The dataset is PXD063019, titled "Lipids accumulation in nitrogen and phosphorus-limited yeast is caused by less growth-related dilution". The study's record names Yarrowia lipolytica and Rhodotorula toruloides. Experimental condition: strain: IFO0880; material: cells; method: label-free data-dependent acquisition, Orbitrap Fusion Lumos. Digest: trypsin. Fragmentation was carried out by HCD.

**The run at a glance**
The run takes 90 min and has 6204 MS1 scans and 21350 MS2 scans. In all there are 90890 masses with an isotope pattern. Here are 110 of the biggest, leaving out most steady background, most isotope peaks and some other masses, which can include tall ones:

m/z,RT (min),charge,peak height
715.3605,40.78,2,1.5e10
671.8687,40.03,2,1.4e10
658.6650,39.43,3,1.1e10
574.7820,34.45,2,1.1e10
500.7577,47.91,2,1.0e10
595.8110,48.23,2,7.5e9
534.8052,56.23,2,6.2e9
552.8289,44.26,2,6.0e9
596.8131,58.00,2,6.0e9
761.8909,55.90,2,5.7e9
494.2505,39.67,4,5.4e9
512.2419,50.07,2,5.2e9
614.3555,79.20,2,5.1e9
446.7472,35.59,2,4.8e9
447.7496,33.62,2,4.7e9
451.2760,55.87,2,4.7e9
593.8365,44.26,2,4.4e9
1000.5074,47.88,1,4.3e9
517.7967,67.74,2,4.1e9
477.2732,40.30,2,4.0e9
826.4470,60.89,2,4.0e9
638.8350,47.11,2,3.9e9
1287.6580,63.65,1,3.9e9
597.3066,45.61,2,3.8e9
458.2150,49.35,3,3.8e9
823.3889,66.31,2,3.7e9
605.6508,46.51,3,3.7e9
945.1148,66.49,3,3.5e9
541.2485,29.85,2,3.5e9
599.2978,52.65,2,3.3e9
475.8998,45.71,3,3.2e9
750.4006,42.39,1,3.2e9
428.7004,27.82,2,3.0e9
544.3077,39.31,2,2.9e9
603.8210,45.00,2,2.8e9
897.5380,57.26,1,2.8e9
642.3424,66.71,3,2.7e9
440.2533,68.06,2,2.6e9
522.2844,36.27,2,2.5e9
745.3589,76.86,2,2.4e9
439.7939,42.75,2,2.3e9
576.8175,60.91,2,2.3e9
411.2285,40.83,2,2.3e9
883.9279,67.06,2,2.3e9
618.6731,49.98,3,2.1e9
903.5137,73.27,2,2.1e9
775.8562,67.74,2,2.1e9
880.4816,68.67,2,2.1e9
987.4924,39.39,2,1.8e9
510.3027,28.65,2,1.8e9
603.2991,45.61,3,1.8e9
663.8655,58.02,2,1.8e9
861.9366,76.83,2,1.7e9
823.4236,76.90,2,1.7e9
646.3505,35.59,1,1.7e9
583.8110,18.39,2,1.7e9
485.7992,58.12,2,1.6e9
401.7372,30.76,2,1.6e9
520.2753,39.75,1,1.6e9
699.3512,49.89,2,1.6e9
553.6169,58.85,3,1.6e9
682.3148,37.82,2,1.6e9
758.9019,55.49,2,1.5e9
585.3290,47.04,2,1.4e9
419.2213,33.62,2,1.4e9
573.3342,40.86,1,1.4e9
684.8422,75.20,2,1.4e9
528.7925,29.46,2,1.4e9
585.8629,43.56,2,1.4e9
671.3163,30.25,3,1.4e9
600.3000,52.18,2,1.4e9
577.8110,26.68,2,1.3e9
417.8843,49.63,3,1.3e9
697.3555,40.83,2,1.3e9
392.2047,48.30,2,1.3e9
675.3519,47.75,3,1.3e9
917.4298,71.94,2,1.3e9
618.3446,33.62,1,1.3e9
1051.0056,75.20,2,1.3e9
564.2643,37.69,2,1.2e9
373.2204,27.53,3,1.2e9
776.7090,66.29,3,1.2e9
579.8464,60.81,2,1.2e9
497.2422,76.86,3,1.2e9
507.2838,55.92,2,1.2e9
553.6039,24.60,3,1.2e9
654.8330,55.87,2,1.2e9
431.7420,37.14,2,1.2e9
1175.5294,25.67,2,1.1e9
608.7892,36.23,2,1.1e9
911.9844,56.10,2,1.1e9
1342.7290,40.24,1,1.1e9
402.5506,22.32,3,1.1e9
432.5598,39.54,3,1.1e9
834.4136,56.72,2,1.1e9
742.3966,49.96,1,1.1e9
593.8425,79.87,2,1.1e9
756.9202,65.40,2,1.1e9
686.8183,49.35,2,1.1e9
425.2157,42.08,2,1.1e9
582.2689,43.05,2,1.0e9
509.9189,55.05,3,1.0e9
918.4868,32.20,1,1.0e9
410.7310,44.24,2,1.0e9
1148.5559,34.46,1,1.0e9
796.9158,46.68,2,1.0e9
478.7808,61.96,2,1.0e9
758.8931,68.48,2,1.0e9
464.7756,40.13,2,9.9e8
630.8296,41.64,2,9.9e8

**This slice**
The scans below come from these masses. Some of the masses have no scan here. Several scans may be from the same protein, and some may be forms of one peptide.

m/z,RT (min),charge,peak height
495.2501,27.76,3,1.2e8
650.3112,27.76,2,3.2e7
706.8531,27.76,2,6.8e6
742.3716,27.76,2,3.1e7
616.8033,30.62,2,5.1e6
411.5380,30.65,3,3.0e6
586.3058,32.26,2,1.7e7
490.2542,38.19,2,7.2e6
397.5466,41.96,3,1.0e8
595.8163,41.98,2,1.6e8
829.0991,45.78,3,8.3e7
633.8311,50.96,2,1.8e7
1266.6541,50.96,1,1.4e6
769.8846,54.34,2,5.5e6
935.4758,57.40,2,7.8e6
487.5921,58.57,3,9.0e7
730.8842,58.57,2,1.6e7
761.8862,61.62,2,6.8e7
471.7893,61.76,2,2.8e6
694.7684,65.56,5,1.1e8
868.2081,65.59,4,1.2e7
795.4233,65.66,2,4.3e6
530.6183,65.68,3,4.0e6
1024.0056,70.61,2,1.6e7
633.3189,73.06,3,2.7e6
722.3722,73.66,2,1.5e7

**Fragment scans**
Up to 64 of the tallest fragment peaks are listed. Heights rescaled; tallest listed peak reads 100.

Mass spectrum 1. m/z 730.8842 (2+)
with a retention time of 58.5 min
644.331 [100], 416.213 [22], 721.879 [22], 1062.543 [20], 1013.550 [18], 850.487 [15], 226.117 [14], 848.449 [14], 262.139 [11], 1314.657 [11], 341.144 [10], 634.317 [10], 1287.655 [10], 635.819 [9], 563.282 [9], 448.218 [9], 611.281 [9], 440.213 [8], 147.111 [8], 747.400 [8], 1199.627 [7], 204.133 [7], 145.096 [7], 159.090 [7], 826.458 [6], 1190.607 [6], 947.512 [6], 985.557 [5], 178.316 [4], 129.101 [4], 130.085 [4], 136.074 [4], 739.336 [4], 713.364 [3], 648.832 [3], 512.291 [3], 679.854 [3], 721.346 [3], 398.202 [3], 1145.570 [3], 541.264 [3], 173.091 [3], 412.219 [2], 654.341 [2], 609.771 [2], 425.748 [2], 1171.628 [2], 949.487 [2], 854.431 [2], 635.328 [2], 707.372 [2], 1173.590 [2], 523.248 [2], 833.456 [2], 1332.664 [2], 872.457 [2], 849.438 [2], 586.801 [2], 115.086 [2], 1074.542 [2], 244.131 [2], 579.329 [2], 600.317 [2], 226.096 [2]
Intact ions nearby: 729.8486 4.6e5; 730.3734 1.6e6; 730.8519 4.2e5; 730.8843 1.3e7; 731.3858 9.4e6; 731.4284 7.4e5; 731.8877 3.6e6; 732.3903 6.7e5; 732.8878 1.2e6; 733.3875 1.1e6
Explained peaks: p-H2O++ 721.879; b8 1013.550; b7 850.487; y2 262.139; b10 1314.657; y3 448.218; y4 611.281; y1 147.111; b9 1199.627; Imm-W 159.090; a8 985.557; y1-H2O 129.101; y1-NH3 130.085; Imm-Y 136.074; y5 739.336; b10-H2O++ 648.832; b4 512.291; b7++ 425.748; a9 1171.628; b7-NH3 833.456; y2-H2O 244.131; b9++ 600.317
Peptide: QLRNPLQYWDK
Reliability: firm, 99%
Next best: none
Looks chimeric with: TAPQDVTIAFPDGK [z=2] - b2 173.091; y2 204.133; b4 398.202; y4 416.213; y5 563.282; y6 634.317; y7 747.400; y8 848.449; y9 947.512; y10 1062.543; y11 1190.607; y12 1287.655

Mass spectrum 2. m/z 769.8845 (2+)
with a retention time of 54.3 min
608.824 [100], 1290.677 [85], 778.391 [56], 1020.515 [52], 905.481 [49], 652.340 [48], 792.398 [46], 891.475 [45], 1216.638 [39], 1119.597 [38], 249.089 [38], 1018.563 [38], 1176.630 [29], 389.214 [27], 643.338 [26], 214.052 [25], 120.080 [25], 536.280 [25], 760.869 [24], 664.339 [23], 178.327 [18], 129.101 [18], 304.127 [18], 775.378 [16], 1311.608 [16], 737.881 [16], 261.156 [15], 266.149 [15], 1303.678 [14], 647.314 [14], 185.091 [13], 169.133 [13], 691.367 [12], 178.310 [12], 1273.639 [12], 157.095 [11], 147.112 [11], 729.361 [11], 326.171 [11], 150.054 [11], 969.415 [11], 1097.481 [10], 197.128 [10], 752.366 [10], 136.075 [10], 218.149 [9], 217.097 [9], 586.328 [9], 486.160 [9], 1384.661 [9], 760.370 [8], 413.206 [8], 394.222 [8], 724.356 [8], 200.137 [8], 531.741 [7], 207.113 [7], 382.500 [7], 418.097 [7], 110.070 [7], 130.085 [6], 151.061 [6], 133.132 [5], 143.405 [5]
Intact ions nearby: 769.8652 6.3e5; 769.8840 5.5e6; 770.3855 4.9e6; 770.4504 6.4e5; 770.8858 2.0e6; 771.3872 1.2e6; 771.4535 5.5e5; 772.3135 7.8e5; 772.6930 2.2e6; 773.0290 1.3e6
Explained peaks: y12 1290.677; y8 905.481; y7 792.398; b2 249.089; y9 1018.563; y11 1176.630; y4 389.214; Imm-F 120.080; y5 536.280; p-H2O++ 760.869; y6 664.339; y1-H2O 129.101; y7-NH3 775.378; p-CH4SO++ 737.881; y2 261.156; y6-NH3 647.314; b2-CH4SO 185.091; y12-NH3 1273.639; y1 147.112; b7-H2O 729.361; y1-NH3 130.085
Peptide: TM(+15.99)NGTLLQQFGANK
Reliability: firm, 99%
Next best: none

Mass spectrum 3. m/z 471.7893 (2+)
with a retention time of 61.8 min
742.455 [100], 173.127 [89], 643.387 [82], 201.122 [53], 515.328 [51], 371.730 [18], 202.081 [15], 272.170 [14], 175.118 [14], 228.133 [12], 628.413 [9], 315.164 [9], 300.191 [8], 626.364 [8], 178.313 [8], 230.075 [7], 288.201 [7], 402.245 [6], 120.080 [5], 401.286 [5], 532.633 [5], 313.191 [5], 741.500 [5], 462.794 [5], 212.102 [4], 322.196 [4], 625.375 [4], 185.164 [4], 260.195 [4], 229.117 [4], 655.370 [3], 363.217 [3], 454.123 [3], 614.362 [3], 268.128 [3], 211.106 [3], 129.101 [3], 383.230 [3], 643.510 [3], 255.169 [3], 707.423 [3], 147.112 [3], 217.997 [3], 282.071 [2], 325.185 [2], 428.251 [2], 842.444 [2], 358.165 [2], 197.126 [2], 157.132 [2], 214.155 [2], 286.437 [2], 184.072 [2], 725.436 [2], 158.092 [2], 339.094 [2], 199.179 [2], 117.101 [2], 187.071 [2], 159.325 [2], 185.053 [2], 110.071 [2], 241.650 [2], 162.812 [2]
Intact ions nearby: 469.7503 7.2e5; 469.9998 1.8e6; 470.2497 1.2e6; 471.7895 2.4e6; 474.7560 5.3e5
Explained peaks: y6 742.455; a2 173.127; y5 643.387; b2 201.122; y4 515.328; y6++ 371.730; y1 175.118; VQ internal 228.133; b3 300.191; y5-NH3 626.364; y2 288.201; y3 401.286; y5++ 322.196; b6 655.370; y6-NH3++ 363.217; b4 428.251; y6-NH3 725.436; y1-NH3 158.092
Peptide: SLVQNLLR
Reliability: firm, 99%
Next best: none

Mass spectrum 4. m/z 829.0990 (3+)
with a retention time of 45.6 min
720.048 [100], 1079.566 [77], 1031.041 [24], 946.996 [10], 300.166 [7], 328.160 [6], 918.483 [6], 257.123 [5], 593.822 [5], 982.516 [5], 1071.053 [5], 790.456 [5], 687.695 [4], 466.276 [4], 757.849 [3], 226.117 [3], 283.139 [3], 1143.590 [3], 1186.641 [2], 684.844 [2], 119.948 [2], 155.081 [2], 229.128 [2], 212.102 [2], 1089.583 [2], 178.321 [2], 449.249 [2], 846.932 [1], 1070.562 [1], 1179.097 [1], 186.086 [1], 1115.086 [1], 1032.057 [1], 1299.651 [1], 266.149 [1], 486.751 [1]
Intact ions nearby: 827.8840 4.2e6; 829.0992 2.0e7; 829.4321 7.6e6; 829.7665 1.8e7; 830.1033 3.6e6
Explained peaks: y23++ 1079.566; y22++ 1031.041; y20++ 946.996; a5 300.166; b5 328.160; y19++ 918.483; b4 257.123; y12++ 593.822; y21++ 982.516; y23-NH3++ 1071.053; y8 790.456; y4 466.276; QP internal 226.117; PGQ internal 283.139; y25++ 1143.590; y12 1186.641; GP internal 155.081; a4 229.128; GPG internal 212.102; y11 1089.583; y4-NH3 449.249; GQ internal 186.086; y24++ 1115.086; b16 1299.651; APP internal 266.149
Peptide: GAAGAPPAGPGGRPGQPPAMPAGVPPPR
Reliability: good, 90%
Next best: none

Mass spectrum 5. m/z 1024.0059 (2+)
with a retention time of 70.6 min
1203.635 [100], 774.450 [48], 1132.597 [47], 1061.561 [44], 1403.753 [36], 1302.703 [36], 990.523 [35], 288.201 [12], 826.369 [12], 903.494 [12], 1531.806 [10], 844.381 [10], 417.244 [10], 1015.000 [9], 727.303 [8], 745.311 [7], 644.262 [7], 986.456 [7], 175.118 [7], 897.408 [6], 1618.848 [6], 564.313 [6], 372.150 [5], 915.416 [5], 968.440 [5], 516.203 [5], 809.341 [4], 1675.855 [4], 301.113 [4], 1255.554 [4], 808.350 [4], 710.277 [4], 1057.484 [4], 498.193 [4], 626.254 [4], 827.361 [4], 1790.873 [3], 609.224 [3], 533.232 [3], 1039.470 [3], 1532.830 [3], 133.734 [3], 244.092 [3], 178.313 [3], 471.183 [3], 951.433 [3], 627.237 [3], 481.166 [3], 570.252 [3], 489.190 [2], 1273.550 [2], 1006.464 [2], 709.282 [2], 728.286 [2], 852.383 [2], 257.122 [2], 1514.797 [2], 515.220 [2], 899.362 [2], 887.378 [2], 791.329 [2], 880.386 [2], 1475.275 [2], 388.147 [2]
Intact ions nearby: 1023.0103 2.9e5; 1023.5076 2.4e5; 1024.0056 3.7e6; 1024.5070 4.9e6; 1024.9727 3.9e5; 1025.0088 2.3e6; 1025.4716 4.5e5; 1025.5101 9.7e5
Explained peaks: y11 1203.635; y6 774.450; y10 1132.597; y9 1061.561; y13 1403.753; y12 1302.703; y8 990.523; y2 288.201; b9-H2O 826.369; y7 903.494; y14 1531.806; b9 844.381; y3 417.244; p-H2O++ 1015.000; b8-H2O 727.303; b8 745.311; b7 644.262; b11 986.456; y1 175.118; b10-H2O 897.408; y15 1618.848; y4 564.313; b4 372.150; b10 915.416; b11-H2O 968.440; b6 516.203; y16 1675.855; GQD internal 301.113; b14-H2O 1255.554; b12 1057.484; b6-H2O 498.193; b7-H2O 626.254; b9-NH3 827.361; y17 1790.873; b12-H2O 1039.470; QD internal 244.092; b7-NH3 627.237; b14 1273.550; b8-NH3 728.286; b3 257.122; y14-NH3 1514.797; QDGS internal 388.147
Peptide: AGQDGSQTVAAASEPLFEIR
Reliability: firm, 99%
Next best: none

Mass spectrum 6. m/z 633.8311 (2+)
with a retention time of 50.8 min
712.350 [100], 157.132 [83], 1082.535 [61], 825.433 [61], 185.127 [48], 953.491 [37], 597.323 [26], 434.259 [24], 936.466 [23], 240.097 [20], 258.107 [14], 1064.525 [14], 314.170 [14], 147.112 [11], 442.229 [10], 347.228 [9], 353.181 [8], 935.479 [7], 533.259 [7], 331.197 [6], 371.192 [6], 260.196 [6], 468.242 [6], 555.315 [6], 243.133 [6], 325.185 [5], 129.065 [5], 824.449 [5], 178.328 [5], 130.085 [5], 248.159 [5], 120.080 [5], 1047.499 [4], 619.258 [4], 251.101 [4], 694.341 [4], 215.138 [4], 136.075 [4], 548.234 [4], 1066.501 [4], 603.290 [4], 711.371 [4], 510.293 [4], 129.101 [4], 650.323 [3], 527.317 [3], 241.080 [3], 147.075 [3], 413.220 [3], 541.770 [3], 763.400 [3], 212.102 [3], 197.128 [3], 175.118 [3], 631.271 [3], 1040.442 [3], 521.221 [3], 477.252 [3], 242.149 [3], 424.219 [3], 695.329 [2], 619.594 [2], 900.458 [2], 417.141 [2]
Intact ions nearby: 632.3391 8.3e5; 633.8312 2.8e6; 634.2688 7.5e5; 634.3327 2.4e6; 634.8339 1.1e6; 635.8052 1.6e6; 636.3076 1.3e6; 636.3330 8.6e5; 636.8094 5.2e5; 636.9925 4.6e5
Explained peaks: y6 712.350; a2 157.132; y9 1082.535; y7 825.433; b2 185.127; y8 953.491; y5 597.323; y4 434.259; y8-NH3 936.466; EQ-H2O internal 240.097; EQ internal 258.107; y9-H2O 1064.525; b3 314.170; y1 147.112; b4 442.229; y3 347.228; LEQ-H2O internal 353.181; y8-H2O 935.479; y9-NH3++ 533.259; LEQ internal 371.192; y2 260.196; y8-H2O++ 468.242; b5 555.315; LE internal 243.133; y1-NH3 130.085; YS internal 251.101; y6-H2O 694.341; LE-CO internal 215.138; Imm-Y 136.075; y1-H2O 129.101; a5 527.317; y7++ 413.220; y9++ 541.770; y8++ 477.252; QL internal 242.149; b4-H2O 424.219; y6-NH3 695.329
Peptide: ALEQLN(+0.98)YSSIK
Reliability: firm, 99%
Next best: none

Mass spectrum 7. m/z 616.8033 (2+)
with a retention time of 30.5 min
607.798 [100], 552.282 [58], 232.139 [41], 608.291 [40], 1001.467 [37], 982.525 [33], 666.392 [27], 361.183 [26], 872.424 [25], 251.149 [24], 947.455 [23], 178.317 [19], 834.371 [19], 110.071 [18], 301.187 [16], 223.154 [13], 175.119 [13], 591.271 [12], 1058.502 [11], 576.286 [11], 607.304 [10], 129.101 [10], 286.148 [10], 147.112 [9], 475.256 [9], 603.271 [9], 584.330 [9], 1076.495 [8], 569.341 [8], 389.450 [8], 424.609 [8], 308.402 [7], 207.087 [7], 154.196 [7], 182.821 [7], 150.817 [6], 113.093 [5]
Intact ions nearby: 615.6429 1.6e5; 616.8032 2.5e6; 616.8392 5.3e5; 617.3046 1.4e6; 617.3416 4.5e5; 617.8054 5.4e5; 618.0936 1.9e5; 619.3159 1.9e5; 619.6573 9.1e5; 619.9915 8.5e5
Explained peaks: p-H2O++ 607.798; y9++ 552.282; y2 232.139; p-NH3++ 608.291; b8 1001.467; y3 361.183; b7 872.424; y8 947.455; y7 834.371; y1 175.119; y5 591.271; b2 286.148
Peptide: ERIGWTEEGR
Reliability: firm, 99%
Next best: none

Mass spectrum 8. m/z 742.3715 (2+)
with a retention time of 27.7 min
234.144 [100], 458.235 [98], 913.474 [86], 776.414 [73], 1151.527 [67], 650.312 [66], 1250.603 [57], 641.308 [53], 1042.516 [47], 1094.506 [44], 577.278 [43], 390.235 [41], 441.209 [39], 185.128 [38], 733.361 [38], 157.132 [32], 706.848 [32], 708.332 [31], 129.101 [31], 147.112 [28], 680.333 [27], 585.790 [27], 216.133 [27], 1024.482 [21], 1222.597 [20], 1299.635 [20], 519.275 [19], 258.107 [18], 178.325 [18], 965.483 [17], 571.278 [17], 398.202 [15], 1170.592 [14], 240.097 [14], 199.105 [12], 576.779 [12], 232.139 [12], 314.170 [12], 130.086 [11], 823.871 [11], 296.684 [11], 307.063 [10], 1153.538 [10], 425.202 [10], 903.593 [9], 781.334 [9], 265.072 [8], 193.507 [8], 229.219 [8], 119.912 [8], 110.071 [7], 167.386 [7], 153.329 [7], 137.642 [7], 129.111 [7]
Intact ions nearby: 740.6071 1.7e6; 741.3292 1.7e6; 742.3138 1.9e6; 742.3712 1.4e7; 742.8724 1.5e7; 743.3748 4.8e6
Explained peaks: y2 234.144; y9 913.474; y8 776.414; b11 1151.527; y12++ 650.312; b12 1250.603; y12-H2O++ 641.308; y10 1042.516; b10 1094.506; y11-NH3++ 577.278; y4 390.235; b2 185.128; p-H2O++ 733.361; a2 157.132; y13++ 706.848; b6 708.332; y1-H2O 129.101; y1 147.112; a6 680.333; y11++ 585.790; y2-H2O 216.133; a12 1222.597; y12 1299.635; y5 519.275; EQ internal 258.107; b9 965.483; b5 571.278; y11 1170.592; EQ-H2O internal 240.097; y11-H2O++ 576.779; b3 314.170; y1-NH3 130.086; y11-NH3 1153.538; b4-NH3 425.202; Imm-H 110.071
Peptide: ALEQEHGSLEGVSK
Reliability: firm, 99%
Next best: none

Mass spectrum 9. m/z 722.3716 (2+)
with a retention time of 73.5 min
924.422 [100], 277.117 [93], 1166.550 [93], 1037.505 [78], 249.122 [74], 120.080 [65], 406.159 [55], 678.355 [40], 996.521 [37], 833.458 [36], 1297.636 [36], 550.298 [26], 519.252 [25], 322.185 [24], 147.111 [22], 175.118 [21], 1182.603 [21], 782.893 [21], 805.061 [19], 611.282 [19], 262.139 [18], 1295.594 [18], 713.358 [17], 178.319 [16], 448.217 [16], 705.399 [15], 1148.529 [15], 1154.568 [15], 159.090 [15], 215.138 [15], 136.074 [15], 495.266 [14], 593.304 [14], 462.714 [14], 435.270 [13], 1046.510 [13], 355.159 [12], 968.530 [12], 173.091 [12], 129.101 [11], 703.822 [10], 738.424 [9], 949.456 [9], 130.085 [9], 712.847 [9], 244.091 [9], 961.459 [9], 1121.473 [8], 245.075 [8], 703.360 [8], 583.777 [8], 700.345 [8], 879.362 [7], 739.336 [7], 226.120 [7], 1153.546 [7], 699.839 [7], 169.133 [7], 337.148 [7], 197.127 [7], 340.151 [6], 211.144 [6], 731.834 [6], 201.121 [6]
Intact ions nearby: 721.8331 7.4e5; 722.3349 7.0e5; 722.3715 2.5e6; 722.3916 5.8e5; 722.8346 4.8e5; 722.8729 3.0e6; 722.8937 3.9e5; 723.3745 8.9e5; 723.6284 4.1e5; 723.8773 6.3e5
Against scan 1, this peptide measures about 17.03 Da lighter. The peaks in common include that scan's y1, y2, y3, y4 and y5. Moved by the same mass: that scan's b4 to 495.266, b7 to 833.458, b8 to 996.521, b9 to 1182.603, b10 to 1297.636.
Explained peaks: b8 996.521; b7 833.458; b10 1297.636; y1 147.111; b9 1182.603; y4 611.282; y2 262.139; p-H2O++ 713.358; y3 448.217; b6 705.399; Imm-W 159.090; Imm-Y 136.074; b4 495.266; a8 968.530; y1-H2O 129.101; y1-NH3 130.085; y5 739.336; a2 197.127
Peptide: (-17.03)-QLRNPLQYWDK
Reliability: firm, 99%
Next best: none

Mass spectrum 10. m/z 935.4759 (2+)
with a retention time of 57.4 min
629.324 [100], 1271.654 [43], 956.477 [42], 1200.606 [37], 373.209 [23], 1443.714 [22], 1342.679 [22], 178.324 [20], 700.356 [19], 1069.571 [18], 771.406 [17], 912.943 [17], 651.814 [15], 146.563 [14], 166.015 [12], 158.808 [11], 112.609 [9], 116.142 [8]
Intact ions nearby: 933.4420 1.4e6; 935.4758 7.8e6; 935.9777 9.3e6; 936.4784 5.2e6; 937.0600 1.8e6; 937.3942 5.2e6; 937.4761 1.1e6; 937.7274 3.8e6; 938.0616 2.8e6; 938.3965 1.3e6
Explained peaks: y5 629.324; y12 1271.654; y9 956.477; y11 1200.606; y14 1443.714; y13 1342.679; y6 700.356; y10 1069.571; y7 771.406
Peptide: AQGGLTAAMLANAAPQEQK
Reliability: firm, 99%
Next best: none

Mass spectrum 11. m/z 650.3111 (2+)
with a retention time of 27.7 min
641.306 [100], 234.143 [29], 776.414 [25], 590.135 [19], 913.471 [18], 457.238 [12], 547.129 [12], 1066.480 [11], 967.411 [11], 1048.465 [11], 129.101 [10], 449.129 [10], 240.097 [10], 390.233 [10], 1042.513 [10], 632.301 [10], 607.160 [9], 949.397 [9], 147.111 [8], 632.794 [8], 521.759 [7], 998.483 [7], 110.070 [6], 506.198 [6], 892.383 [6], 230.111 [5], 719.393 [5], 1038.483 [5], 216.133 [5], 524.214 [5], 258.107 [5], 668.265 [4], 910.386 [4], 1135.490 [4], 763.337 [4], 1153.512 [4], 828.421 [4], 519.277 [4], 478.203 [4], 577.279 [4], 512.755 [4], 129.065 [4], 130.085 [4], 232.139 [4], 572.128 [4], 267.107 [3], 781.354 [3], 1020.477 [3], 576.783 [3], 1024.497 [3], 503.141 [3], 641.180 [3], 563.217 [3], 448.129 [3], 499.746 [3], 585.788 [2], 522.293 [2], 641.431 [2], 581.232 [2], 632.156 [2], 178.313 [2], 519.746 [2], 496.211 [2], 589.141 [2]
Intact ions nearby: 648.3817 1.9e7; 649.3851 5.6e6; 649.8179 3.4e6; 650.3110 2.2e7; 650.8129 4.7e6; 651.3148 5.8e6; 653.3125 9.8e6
Relative to scan 8, the neutral mass is about 184.12 Da lighter. The two peak together, so the shorter may have broken off the longer in the ion source. The peaks in common include that scan's y1, y2, y4, y5, y8, y9, y10 and y11++. Shifted by that mass: scan 8's b6 to 524.214 (b4 here), b9 to 781.354 (b7 here), b10 to 910.386 (b8 here), b11 to 967.411 (b9 here), b12 to 1066.480 (b10 here).
Explained peaks: p-H2O++ 641.306; y2 234.143; y8 776.414; y9 913.471; y9++ 457.238; b10 1066.480; b9 967.411; b10-H2O 1048.465; y1-H2O 129.101; b2-H2O 240.097; y4 390.233; y10 1042.513; b9-H2O 949.397; y1 147.111; y10++ 521.759; Imm-H 110.070; b4-H2O 506.198; b8-H2O 892.383; a2 230.111; y7 719.393; a10 1038.483; y2-H2O 216.133; b4 524.214; b2 258.107; b6 668.265; b8 910.386; b11-H2O 1135.490; b7-H2O 763.337; b11 1153.512; y5 519.277; y11-NH3++ 577.279; y10-H2O++ 512.755; y1-NH3 130.085; EH internal 267.107; b7 781.354; y11-H2O++ 576.783; y10-H2O 1024.497; b5-H2O 563.217; y11++ 585.788; b5 581.232; a4 496.211
Peptide: EQEHGSLEGVSK
Reliability: firm, 99%
Next best: none

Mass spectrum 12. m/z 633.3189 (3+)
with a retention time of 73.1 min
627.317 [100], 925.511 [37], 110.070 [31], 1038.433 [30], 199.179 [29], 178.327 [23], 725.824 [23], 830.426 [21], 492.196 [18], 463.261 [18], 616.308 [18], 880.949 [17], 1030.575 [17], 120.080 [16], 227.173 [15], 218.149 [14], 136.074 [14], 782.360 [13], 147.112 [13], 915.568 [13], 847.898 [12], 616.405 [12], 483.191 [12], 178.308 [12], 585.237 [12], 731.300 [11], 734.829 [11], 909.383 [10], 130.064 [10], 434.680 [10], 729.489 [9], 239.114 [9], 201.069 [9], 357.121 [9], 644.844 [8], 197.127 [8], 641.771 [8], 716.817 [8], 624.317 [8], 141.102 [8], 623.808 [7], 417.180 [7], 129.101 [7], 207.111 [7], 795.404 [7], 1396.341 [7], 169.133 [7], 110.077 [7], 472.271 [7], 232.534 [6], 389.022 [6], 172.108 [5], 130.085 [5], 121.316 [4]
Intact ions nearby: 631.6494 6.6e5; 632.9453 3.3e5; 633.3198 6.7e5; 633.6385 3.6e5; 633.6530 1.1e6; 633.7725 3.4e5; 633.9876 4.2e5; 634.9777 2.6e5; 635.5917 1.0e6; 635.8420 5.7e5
Explained peaks: p-H2O+++ 627.317; Imm-H 110.070; b12-H2O++ 725.824; y14++ 830.426; b8++ 492.196; y15++ 880.949; Imm-F 120.080; y2 218.149; b13-H2O++ 782.360; y1 147.112; y8 915.568; y6 616.405; b8-H2O++ 483.191; b9++ 585.237; b6 731.300; b12++ 734.829; b7++ 434.680; y7 729.489; b2 239.114; b10++ 641.771; y1-H2O 129.101; y1-NH3 130.085
Peptide: HTSEFEHDWLVSLVAK
Reliability: firm, 99%
Next best: none

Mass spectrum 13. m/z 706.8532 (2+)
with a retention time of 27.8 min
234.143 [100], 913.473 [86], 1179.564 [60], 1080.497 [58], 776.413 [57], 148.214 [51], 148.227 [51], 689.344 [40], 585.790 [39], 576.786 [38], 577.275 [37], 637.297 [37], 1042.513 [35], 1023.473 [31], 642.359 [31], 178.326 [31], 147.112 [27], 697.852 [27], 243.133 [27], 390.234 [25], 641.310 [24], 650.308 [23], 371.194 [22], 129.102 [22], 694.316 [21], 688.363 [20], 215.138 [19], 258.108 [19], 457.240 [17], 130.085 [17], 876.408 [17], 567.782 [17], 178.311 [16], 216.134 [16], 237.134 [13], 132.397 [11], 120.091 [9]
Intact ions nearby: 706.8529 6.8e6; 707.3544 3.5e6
Compared with scan 8, the neutral mass is about 71.04 Da lighter. The two peak together, so the shorter may have broken off the longer in the ion source. Shared peaks include scan 8's y1, y2, y4, y8, y9, y10, y11++ and y12++. Shifted by that mass: that scan's b3 to 243.133 (b2 here), b6 to 637.297 (b5 here), b10 to 1023.473 (b9 here), b11 to 1080.497 (b10 here), b12 to 1179.564 (b11 here).
Explained peaks: y2 234.143; y9 913.473; b11 1179.564; b10 1080.497; y8 776.413; y11++ 585.790; y11-H2O++ 576.786; y11-NH3++ 577.275; b5 637.297; y10 1042.513; b9 1023.473; y1 147.112; p-H2O++ 697.852; b2 243.133; y4 390.234; y12-H2O++ 641.310; y12++ 650.308; b3 371.194; y1-H2O 129.102; b6 694.316; a2 215.138; EQ internal 258.108; y9++ 457.240; y1-NH3 130.085; y2-H2O 216.134
Peptide: LEQEHGSLEGVSK
Reliability: firm, 99%
Next best: none

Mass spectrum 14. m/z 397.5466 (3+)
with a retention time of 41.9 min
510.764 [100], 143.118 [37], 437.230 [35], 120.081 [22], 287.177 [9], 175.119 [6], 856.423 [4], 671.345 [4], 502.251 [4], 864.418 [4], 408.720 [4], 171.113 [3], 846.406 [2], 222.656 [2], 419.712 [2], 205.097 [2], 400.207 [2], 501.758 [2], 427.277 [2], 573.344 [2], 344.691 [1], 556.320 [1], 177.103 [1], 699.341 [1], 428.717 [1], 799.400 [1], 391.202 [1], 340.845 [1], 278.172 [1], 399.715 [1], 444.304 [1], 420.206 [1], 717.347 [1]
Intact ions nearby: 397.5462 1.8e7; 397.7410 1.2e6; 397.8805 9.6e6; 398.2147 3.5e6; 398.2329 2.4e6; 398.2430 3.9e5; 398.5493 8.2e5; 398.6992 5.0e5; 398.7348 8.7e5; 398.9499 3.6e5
Explained peaks: y8++ 510.764; a2 143.118; y7++ 437.230; Imm-F 120.081; y4++ 287.177; y1 175.119; y7-NH3 856.423; y5-NH3 671.345; y8-NH3++ 502.251; y6++ 408.720; b2 171.113; y3++ 222.656; FG internal 205.097; y6-NH3++ 400.207; y8-H2O++ 501.758; y3-NH3 427.277; y4 573.344; y5++ 344.691; y4-NH3 556.320; FG-CO internal 177.103; y7-NH3++ 428.717; y6-NH3 799.400; y8+++ 340.845; y4-H2O++ 278.172; y6-H2O++ 399.715; y3 444.304
Peptide: GIFGQDELRR
Reliability: firm, 99%
Next best: none

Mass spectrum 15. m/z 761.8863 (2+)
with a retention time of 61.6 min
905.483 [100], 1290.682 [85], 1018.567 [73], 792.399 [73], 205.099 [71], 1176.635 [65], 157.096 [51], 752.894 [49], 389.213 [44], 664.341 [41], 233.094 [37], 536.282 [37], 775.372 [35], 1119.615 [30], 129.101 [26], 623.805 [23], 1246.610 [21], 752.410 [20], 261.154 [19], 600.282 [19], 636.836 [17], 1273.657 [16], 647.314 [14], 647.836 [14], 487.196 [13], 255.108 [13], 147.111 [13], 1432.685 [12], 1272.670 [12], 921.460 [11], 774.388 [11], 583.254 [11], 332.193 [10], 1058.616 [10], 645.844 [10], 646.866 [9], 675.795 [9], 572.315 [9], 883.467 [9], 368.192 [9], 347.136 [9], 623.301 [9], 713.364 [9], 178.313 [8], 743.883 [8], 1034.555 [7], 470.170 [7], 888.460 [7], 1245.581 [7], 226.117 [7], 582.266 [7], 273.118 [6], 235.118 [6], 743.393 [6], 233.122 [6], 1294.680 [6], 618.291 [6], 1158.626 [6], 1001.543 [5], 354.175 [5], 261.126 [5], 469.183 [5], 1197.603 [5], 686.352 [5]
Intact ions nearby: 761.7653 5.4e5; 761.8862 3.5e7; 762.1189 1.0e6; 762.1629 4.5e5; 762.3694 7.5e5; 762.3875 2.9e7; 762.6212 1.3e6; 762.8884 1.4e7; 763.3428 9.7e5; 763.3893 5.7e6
Against scan 2, the neutral mass is about 16.00 Da lighter. Recurring here: scan 2's y4, y5, y6, y7, y8, y9, y11 and y12. Moved by the same mass: scan 2's b2 to 233.094.
Explained peaks: y8 905.483; y12 1290.682; y9 1018.567; y7 792.399; a2 205.099; y11 1176.635; y4 389.213; y6 664.341; b2 233.094; y5 536.282; y7-NH3 775.372; y10 1119.615; y1-H2O 129.101; y2 261.154; b6-H2O 600.282; y12-H2O++ 636.836; y12-NH3 1273.657; y6-NH3 647.314; b5-H2O 487.196; NGT-H2O internal 255.108; y1 147.111; y12-H2O 1272.670; y3 332.193; y12++ 645.844; b3 347.136; b7-H2O 713.364; y8-NH3 888.460; b12-NH3 1245.581; NGT internal 273.118; b6 618.291; y11-H2O 1158.626; y9-NH3 1001.543
Peptide: TMNGTLLQQFGANK
Reliability: firm, 99%
Next best: none

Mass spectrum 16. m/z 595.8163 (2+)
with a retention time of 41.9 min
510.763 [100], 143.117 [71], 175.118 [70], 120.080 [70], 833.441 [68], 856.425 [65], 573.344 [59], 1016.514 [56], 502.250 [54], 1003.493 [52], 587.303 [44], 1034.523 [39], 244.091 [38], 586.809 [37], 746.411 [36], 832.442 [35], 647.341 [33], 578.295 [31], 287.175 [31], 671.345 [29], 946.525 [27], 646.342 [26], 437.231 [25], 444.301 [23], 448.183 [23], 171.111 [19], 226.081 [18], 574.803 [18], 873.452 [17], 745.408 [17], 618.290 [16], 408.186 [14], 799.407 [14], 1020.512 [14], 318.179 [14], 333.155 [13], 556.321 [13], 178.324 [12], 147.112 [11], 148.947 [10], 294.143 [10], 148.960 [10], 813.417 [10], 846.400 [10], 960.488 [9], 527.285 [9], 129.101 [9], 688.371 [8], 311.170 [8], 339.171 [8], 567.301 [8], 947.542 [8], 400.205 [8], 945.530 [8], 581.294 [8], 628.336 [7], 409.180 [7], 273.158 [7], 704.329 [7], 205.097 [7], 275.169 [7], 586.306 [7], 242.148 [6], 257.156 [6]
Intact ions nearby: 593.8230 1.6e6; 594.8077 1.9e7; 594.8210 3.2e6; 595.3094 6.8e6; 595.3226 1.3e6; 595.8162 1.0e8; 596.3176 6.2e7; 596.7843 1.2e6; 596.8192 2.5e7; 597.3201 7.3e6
The same neutral mass as scan 14, in a different charge state and at about the same time. Recurring here: that scan's b2, y1, y3, y4, y7++ and y8++.
Explained peaks: y8++ 510.763; a2 143.117; y1 175.118; Imm-F 120.080; y7-NH3 856.425; y4 573.344; b9 1016.514; y8-NH3++ 502.250; y8-NH3 1003.493; p-NH3++ 587.303; QD internal 244.091; p-H2O++ 586.809; y5-NH3 671.345; y7++ 437.231; y3 444.301; FGQD internal 448.183; b2 171.111; y7 873.452; b6 618.290; y6-NH3 799.407; y8 1020.512; b3 318.179; FGQ internal 333.155; y4-NH3 556.321; y5 688.371; y9++ 567.301; y6-NH3++ 400.205; FG internal 205.097
Peptide: GIFGQDELRR
Reliability: firm, 99%
Next best: none

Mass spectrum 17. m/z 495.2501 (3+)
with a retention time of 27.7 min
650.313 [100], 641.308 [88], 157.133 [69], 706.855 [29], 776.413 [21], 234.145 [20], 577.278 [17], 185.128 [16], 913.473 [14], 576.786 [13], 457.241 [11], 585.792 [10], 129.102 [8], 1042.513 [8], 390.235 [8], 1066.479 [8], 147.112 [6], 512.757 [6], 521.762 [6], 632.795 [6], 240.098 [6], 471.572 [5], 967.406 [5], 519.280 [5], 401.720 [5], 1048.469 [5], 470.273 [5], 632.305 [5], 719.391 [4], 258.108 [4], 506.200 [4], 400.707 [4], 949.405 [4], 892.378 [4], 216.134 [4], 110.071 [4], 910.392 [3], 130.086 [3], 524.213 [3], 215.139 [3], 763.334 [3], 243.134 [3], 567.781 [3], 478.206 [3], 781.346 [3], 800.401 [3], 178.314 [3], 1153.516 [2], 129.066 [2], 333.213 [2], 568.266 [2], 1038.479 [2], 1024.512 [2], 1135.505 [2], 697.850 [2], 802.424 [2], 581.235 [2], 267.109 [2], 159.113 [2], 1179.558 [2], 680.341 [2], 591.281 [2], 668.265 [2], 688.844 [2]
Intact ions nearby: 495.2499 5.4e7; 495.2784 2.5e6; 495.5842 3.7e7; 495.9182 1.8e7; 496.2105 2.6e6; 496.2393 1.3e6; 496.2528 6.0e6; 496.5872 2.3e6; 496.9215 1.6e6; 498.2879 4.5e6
The same neutral mass as scan 8, in a different charge state and at about the same time. Recurring here: scan 8's y4, y5, y8, y9, y10, y11++, y12++ and y13++.
Explained peaks: y12++ 650.313; y12-H2O++ 641.308; a2 157.133; y13++ 706.855; y8 776.413; y2 234.145; y11-NH3++ 577.278; b2 185.128; y9 913.473; y11-H2O++ 576.786; y9++ 457.241; y11++ 585.792; y1-H2O 129.102; y10 1042.513; y4 390.235; y1 147.112; y10-H2O++ 512.757; y10++ 521.762; EQ-H2O internal 240.098; y13+++ 471.572; y5 519.280; y7 719.391; EQ internal 258.108; y2-H2O 216.134; Imm-H 110.071; y1-NH3 130.086; EQEH internal 524.213; LE-CO internal 215.139; LE internal 243.134; y3 333.213; y10-H2O 1024.512; y13-H2O++ 697.850; EH internal 267.109
Peptide: ALEQEHGSLEGVSK
Reliability: firm, 99%
Next best: none

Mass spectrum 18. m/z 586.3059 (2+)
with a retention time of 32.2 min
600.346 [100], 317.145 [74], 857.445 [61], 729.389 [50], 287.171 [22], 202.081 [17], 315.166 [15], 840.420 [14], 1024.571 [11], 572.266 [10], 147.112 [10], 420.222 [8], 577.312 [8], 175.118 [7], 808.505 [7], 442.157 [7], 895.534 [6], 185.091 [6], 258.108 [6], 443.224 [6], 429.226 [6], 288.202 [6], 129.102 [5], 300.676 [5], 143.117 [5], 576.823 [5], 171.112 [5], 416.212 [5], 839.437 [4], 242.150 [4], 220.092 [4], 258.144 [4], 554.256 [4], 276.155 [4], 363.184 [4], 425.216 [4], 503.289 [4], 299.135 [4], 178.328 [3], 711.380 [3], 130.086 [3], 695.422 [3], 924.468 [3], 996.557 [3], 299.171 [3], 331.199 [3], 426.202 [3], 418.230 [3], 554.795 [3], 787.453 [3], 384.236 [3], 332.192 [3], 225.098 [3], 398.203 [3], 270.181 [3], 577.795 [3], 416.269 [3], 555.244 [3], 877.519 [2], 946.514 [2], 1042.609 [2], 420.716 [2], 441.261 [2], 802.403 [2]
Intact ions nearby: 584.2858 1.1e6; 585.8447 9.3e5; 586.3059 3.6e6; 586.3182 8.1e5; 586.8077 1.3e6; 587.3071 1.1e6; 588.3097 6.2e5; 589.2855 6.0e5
Explained peaks: y5 600.346; y7 857.445; y6 729.389; a4 287.171; b3 202.081; b4 315.166; y7-NH3 840.420; b6 572.266; y7-H2O++ 420.222; y1 175.118; PS internal 185.091; QE internal 258.108; b5 443.224; y7++ 429.226; y2 288.202; y5++ 300.676; GL-CO internal 143.117; GL internal 171.112; y7-H2O 839.437; LQ internal 242.150; b6-H2O 554.256; b5-H2O 425.216; y4 503.289; y6-H2O 711.380; GLQ internal 299.171; p-NH3++ 577.795; b6-NH3 555.244; y7-NH3++ 420.716
Peptide: SGGLQEPSQIR
Reliability: firm, 99%
Next best: none

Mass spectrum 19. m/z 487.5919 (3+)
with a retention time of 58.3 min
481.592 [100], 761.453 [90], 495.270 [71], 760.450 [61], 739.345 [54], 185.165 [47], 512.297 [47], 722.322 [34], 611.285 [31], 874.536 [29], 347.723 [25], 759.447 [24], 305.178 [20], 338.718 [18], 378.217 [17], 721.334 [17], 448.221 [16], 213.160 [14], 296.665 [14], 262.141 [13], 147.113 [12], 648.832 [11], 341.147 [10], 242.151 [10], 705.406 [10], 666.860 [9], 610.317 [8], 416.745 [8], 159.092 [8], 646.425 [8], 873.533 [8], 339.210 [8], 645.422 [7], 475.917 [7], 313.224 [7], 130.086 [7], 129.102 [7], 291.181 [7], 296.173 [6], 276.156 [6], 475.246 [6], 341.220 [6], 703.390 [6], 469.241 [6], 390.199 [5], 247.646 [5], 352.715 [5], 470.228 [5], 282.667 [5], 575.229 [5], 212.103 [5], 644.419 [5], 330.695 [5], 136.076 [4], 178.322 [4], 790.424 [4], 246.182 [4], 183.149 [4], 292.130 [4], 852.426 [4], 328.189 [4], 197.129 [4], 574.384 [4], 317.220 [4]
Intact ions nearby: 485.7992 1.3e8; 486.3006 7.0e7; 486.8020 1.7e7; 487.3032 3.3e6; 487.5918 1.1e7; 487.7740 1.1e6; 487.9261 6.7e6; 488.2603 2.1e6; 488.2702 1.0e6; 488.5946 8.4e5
Same neutral mass as scan 1, at another charge and at about the same time. The peaks in common include scan 1's b4, y1, y2, y3, y4 and y5.
Explained peaks: p-H2O+++ 481.592; b4-NH3 495.270; y5 739.345; b4 512.297; y5-NH3 722.322; y4 611.285; b5++ 305.178; y5-H2O 721.334; y3 448.221; b5-NH3++ 296.665; y2 262.141; y1 147.113; b10-H2O++ 648.832; b2 242.151; b6-NH3 705.406; y10++ 666.860; y9++ 610.317; b7-H2O++ 416.745; Imm-W 159.092; y1-NH3 130.086; y1-H2O 129.102; b5-H2O++ 296.173; y7++ 475.246; b4-H2O++ 247.646; b6-H2O++ 352.715; NP internal 212.103; Imm-Y 136.076; QY internal 292.130; y6 852.426
Peptide: QLRNPLQYWDK
Reliability: firm, 99%
Next best: none

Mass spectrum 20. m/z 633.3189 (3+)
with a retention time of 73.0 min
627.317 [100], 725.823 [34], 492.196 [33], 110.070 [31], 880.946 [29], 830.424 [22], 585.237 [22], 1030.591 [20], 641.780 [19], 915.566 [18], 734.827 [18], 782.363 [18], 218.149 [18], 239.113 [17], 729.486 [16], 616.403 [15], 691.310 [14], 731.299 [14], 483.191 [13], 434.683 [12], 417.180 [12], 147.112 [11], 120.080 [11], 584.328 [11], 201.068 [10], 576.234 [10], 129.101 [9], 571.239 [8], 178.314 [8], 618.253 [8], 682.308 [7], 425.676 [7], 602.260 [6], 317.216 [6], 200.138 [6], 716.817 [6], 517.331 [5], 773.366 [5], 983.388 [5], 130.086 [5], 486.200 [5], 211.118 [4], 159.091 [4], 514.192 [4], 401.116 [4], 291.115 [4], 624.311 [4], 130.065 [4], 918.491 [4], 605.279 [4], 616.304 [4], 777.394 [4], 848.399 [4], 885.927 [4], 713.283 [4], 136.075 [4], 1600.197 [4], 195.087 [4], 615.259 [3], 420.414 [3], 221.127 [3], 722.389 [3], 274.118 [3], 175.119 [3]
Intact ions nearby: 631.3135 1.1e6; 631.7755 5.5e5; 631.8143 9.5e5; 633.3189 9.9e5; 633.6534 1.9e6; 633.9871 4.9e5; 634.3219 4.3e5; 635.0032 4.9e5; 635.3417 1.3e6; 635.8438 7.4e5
Same precursor as scan 12 and at about the same time. Shared peaks include that scan's b12++, y1, y2, y6, y7, y8, y14++ and y15++.
Explained peaks: p-H2O+++ 627.317; b12-H2O++ 725.823; b8++ 492.196; Imm-H 110.070; y15++ 880.946; y14++ 830.424; b9++ 585.237; y9 1030.591; b10++ 641.780; y8 915.566; b12++ 734.827; b13-H2O++ 782.363; y2 218.149; b2 239.113; y7 729.486; y6 616.403; b11++ 691.310; b6 731.299; b8-H2O++ 483.191; b7++ 434.683; y1 147.112; Imm-F 120.080; y10++ 584.328; b9-H2O++ 576.234; y1-H2O 129.101; b11-H2O++ 682.308; b7-H2O++ 425.676; b5 602.260; y3 317.216; y2-H2O 200.138; y5 517.331; b8 983.388; y1-NH3 130.086; a2 211.118; Imm-W 159.091; b6-H2O 713.283; y12++ 722.389
Peptide: HTSEFEHDWLVSLVAK
Reliability: firm, 99%
Next best: none

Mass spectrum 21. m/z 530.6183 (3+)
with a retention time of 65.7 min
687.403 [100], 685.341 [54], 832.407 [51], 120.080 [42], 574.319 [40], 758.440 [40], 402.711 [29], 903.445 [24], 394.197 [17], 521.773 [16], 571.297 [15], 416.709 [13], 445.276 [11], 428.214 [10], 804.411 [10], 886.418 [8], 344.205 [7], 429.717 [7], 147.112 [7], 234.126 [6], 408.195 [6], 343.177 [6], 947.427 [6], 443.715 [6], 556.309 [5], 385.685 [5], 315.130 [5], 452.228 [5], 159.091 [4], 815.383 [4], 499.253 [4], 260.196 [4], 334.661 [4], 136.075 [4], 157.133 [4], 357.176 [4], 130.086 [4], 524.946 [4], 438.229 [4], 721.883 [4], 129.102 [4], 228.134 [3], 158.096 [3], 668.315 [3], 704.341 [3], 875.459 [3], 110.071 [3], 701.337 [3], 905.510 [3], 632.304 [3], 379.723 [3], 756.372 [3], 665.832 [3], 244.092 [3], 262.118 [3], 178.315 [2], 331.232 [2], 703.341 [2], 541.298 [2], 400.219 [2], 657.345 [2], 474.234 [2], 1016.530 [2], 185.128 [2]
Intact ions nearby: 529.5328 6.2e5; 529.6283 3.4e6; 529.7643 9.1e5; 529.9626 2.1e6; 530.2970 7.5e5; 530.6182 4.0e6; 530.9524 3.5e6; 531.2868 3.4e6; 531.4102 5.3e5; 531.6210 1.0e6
Explained peaks: y6 687.403; b5 685.341; b6 832.407; Imm-F 120.080; y5 574.319; y7 758.440; b7 903.445; b4 571.297; b6++ 416.709; y4 445.276; ALEN internal 428.214; a6 804.411; b7-NH3 886.418; y6++ 344.205; y1 147.112; b6-NH3++ 408.195; b5++ 343.177; b7-NH3++ 443.715; y5-H2O 556.309; ENA internal 315.130; b7++ 452.228; Imm-W 159.091; b6-NH3 815.383; y2 260.196; b5-NH3++ 334.661; AL-CO internal 157.133; LEN internal 357.176; y1-NH3 130.086; p-NH3+++ 524.946; y1-H2O 129.102; b5-NH3 668.315; y8 905.510; y7++ 379.723; b11++ 665.832; EN internal 244.092; NF internal 262.118; y3 331.232; a5 657.345; b8 1016.530; AL internal 185.128
Peptide: WRVENFALENAIK
Reliability: firm, 99%
Next best: none

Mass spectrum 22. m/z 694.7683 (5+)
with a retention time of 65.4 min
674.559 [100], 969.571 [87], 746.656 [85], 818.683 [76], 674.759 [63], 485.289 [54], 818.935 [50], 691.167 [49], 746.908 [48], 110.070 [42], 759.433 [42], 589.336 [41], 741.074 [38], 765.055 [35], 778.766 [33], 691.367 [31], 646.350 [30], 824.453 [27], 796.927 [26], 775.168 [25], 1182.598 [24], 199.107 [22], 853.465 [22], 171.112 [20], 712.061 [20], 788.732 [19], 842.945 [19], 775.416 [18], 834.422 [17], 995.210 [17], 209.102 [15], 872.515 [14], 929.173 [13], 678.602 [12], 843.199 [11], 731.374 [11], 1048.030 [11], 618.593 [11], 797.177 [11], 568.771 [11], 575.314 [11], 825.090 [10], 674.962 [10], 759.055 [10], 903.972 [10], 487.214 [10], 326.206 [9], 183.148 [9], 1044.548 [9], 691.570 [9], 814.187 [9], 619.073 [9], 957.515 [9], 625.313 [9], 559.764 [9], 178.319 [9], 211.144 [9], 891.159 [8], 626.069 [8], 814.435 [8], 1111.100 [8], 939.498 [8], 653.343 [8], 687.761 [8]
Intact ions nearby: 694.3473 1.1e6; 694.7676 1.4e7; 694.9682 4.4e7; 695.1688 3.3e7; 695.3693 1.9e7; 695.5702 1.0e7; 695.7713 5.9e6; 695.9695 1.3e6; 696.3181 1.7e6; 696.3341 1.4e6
Explained peaks: y32^5 674.559; y9 969.571; y32^5 isotope 674.759; y9++ 485.289; p-H2O^5 691.167; Imm-H 110.070; y7 759.433; y11++ 589.336; y21+++ 741.074; b22+++ 765.055; y22+++ 778.766; p-NH3^5 691.367; y6 646.350; y23+++ 824.453; b23++ 1182.598; b2 199.107; y24+++ 853.465; a2 171.112; y20+++ 712.061; b23+++ 788.732; b24+++ 834.422; y28+++ 995.210; AH internal 209.102; y8 872.515; y26+++ 929.173; b11++ 568.771; y5 575.314; y32^5 2nd isotope 674.962; b5 487.214; PL-CO internal 183.148; p-NH3^5 isotope 691.570; b12++ 625.313; b11-H2O++ 559.764; PL internal 211.144; y25+++ 891.159; y21++ 1111.100
Peptide: TPSSNPTNLSHLSPPRPLPSPDAHPLLASELAR
Reliability: firm, 99%
Next best: none

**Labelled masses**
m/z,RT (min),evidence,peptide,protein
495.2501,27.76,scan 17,ALEQEHGSLEGVSK,Nucleolar protein 16 (A0A0K3CCA9)
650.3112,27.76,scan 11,EQEHGSLEGVSK,Nucleolar protein 16 (A0A0K3CCA9)
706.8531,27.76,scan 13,LEQEHGSLEGVSK,Nucleolar protein 16 (A0A0K3CCA9)
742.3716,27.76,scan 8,ALEQEHGSLEGVSK,Nucleolar protein 16 (A0A0K3CCA9)
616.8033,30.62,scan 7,ERIGWTEEGR,SET domain-containing protein (A0A0K3CEZ4)
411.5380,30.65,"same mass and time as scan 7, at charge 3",ERIGWTEEGR,SET domain-containing protein (A0A0K3CEZ4)
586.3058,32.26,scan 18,SGGLQEPSQIR,Importin subunit alpha (A0A0K3CCF3)
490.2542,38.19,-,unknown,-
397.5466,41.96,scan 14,GIFGQDELRR,Importin subunit alpha (A0A0K3CCF3)
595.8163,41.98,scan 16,GIFGQDELRR,Importin subunit alpha (A0A0K3CCF3)
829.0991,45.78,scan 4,GAAGAPPAGPGGRPGQPPAMPAGVPPPR,Polyadenylate-binding protein (A0A061BHS4)
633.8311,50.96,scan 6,ALEQLN(+0.98)YSSIK,Polyadenylate-binding protein (A0A061BHS4)
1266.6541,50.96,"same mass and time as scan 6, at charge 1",ALEQLN(+0.98)YSSIK,Polyadenylate-binding protein (A0A061BHS4)
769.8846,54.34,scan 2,TM(+15.99)NGTLLQQFGANK,BY PROTMAP: gi|472584307|gb|EMS21901.1| breast carcinoma amplified sequence 2 [Rhodosporidium toruloides NP11] gi|647395359|emb|CDR36700.1| RHTO0S02e05776g1_1 [Rhodosporidium toruloides] (A0A0K3CI02)
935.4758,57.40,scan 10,AQGGLTAAMLANAAPQEQK,Polyadenylate-binding protein (A0A061BHS4)
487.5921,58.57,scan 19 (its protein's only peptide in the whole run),QLRNPLQYWDK,BY PROTMAP: gi|472588555|gb|EMS26027.1| NADH dehydrogenase (Ubiquinone) 1 beta subcomplex 8 [Rhodosporidium toruloides NP11] gi|647396344|emb|CDR38440.1| RHTO0S03e09538g1_1 [Rhodosporidium toruloides] (A0A0K3C7I1) (rests on one peptide)
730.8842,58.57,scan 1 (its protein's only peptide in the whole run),QLRNPLQYWDK,BY PROTMAP: gi|472588555|gb|EMS26027.1| NADH dehydrogenase (Ubiquinone) 1 beta subcomplex 8 [Rhodosporidium toruloides NP11] gi|647396344|emb|CDR38440.1| RHTO0S03e09538g1_1 [Rhodosporidium toruloides] (A0A0K3C7I1) (rests on one peptide)
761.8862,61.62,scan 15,TMNGTLLQQFGANK,BY PROTMAP: gi|472584307|gb|EMS21901.1| breast carcinoma amplified sequence 2 [Rhodosporidium toruloides NP11] gi|647395359|emb|CDR36700.1| RHTO0S02e05776g1_1 [Rhodosporidium toruloides] (A0A0K3CI02)
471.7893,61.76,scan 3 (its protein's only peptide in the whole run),SLVQNLLR,Mus7/MMS22 family-domain containing protein (A0A0K3CN53) (rests on one peptide)
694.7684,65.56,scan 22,TPSSNPTNLSHLSPPRPLPSPDAHPLLASELAR,BY PROTMAP: gi|472584307|gb|EMS21901.1| breast carcinoma amplified sequence 2 [Rhodosporidium toruloides NP11] gi|647395359|emb|CDR36700.1| RHTO0S02e05776g1_1 [Rhodosporidium toruloides] (A0A0K3CI02)
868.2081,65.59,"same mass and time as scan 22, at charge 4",TPSSNPTNLSHLSPPRPLPSPDAHPLLASELAR,BY PROTMAP: gi|472584307|gb|EMS21901.1| breast carcinoma amplified sequence 2 [Rhodosporidium toruloides NP11] gi|647395359|emb|CDR36700.1| RHTO0S02e05776g1_1 [Rhodosporidium toruloides] (A0A0K3CI02)
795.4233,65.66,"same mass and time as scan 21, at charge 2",WRVENFALENAIK,BY PROTMAP: gi|472584307|gb|EMS21901.1| breast carcinoma amplified sequence 2 [Rhodosporidium toruloides NP11] gi|647395359|emb|CDR36700.1| RHTO0S02e05776g1_1 [Rhodosporidium toruloides] (A0A0K3CI02)
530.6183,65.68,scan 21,WRVENFALENAIK,BY PROTMAP: gi|472584307|gb|EMS21901.1| breast carcinoma amplified sequence 2 [Rhodosporidium toruloides NP11] gi|647395359|emb|CDR36700.1| RHTO0S02e05776g1_1 [Rhodosporidium toruloides] (A0A0K3CI02)
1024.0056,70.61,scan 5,AGQDGSQTVAAASEPLFEIR,SET domain-containing protein (A0A0K3CEZ4)
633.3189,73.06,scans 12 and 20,HTSEFEHDWLVSLVAK,Nucleolar protein 16 (A0A0K3CCA9)
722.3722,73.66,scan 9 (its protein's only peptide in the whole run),(-17.03)-QLRNPLQYWDK,BY PROTMAP: gi|472588555|gb|EMS26027.1| NADH dehydrogenase (Ubiquinone) 1 beta subcomplex 8 [Rhodosporidium toruloides NP11] gi|647396344|emb|CDR38440.1| RHTO0S03e09538g1_1 [Rhodosporidium toruloides] (A0A0K3C7I1) (rests on one peptide)

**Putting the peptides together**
- Scans 2, 15, 21 and 22: 3 peptides of BY PROTMAP: gi|472584307|gb|EMS21901.1| breast carcinoma amplified sequence 2 [Rhodosporidium toruloides NP11] gi|647395359|emb|CDR36700.1| RHTO0S02e05776g1_1 [Rhodosporidium toruloides] (FGENESH: predicted gene_8.309, A0A0K3CI02). These scans cover residues 42-74 and 126-152 of its 230 residues.
- Scans 4, 6 and 10: 3 peptides of Polyadenylate-binding protein (RHTO0S_27e01376g, A0A061BHS4). These scans cover residues 131-141, 540-567 and 611-629 of its 716 residues.
- Scans 5 and 7: 2 peptides of SET domain-containing protein (FGENESH: predicted gene_5.506, A0A0K3CEZ4). These scans cover residues 2-21 and 241-250 of its 288 residues.
- Scans 8, 11, 12, 13, 17 and 20: 4 peptides of Nucleolar protein 16 (FGENESH: predicted gene_4.180, A0A0K3CCA9). These scans cover residues 200-213 and 251-266 of its 313 residues.
- Scans 14, 16 and 18: 2 peptides of Importin subunit alpha (FGENESH: predicted gene_4.230, A0A0K3CCF3). These scans cover residues 16-25 and 395-405 of its 530 residues.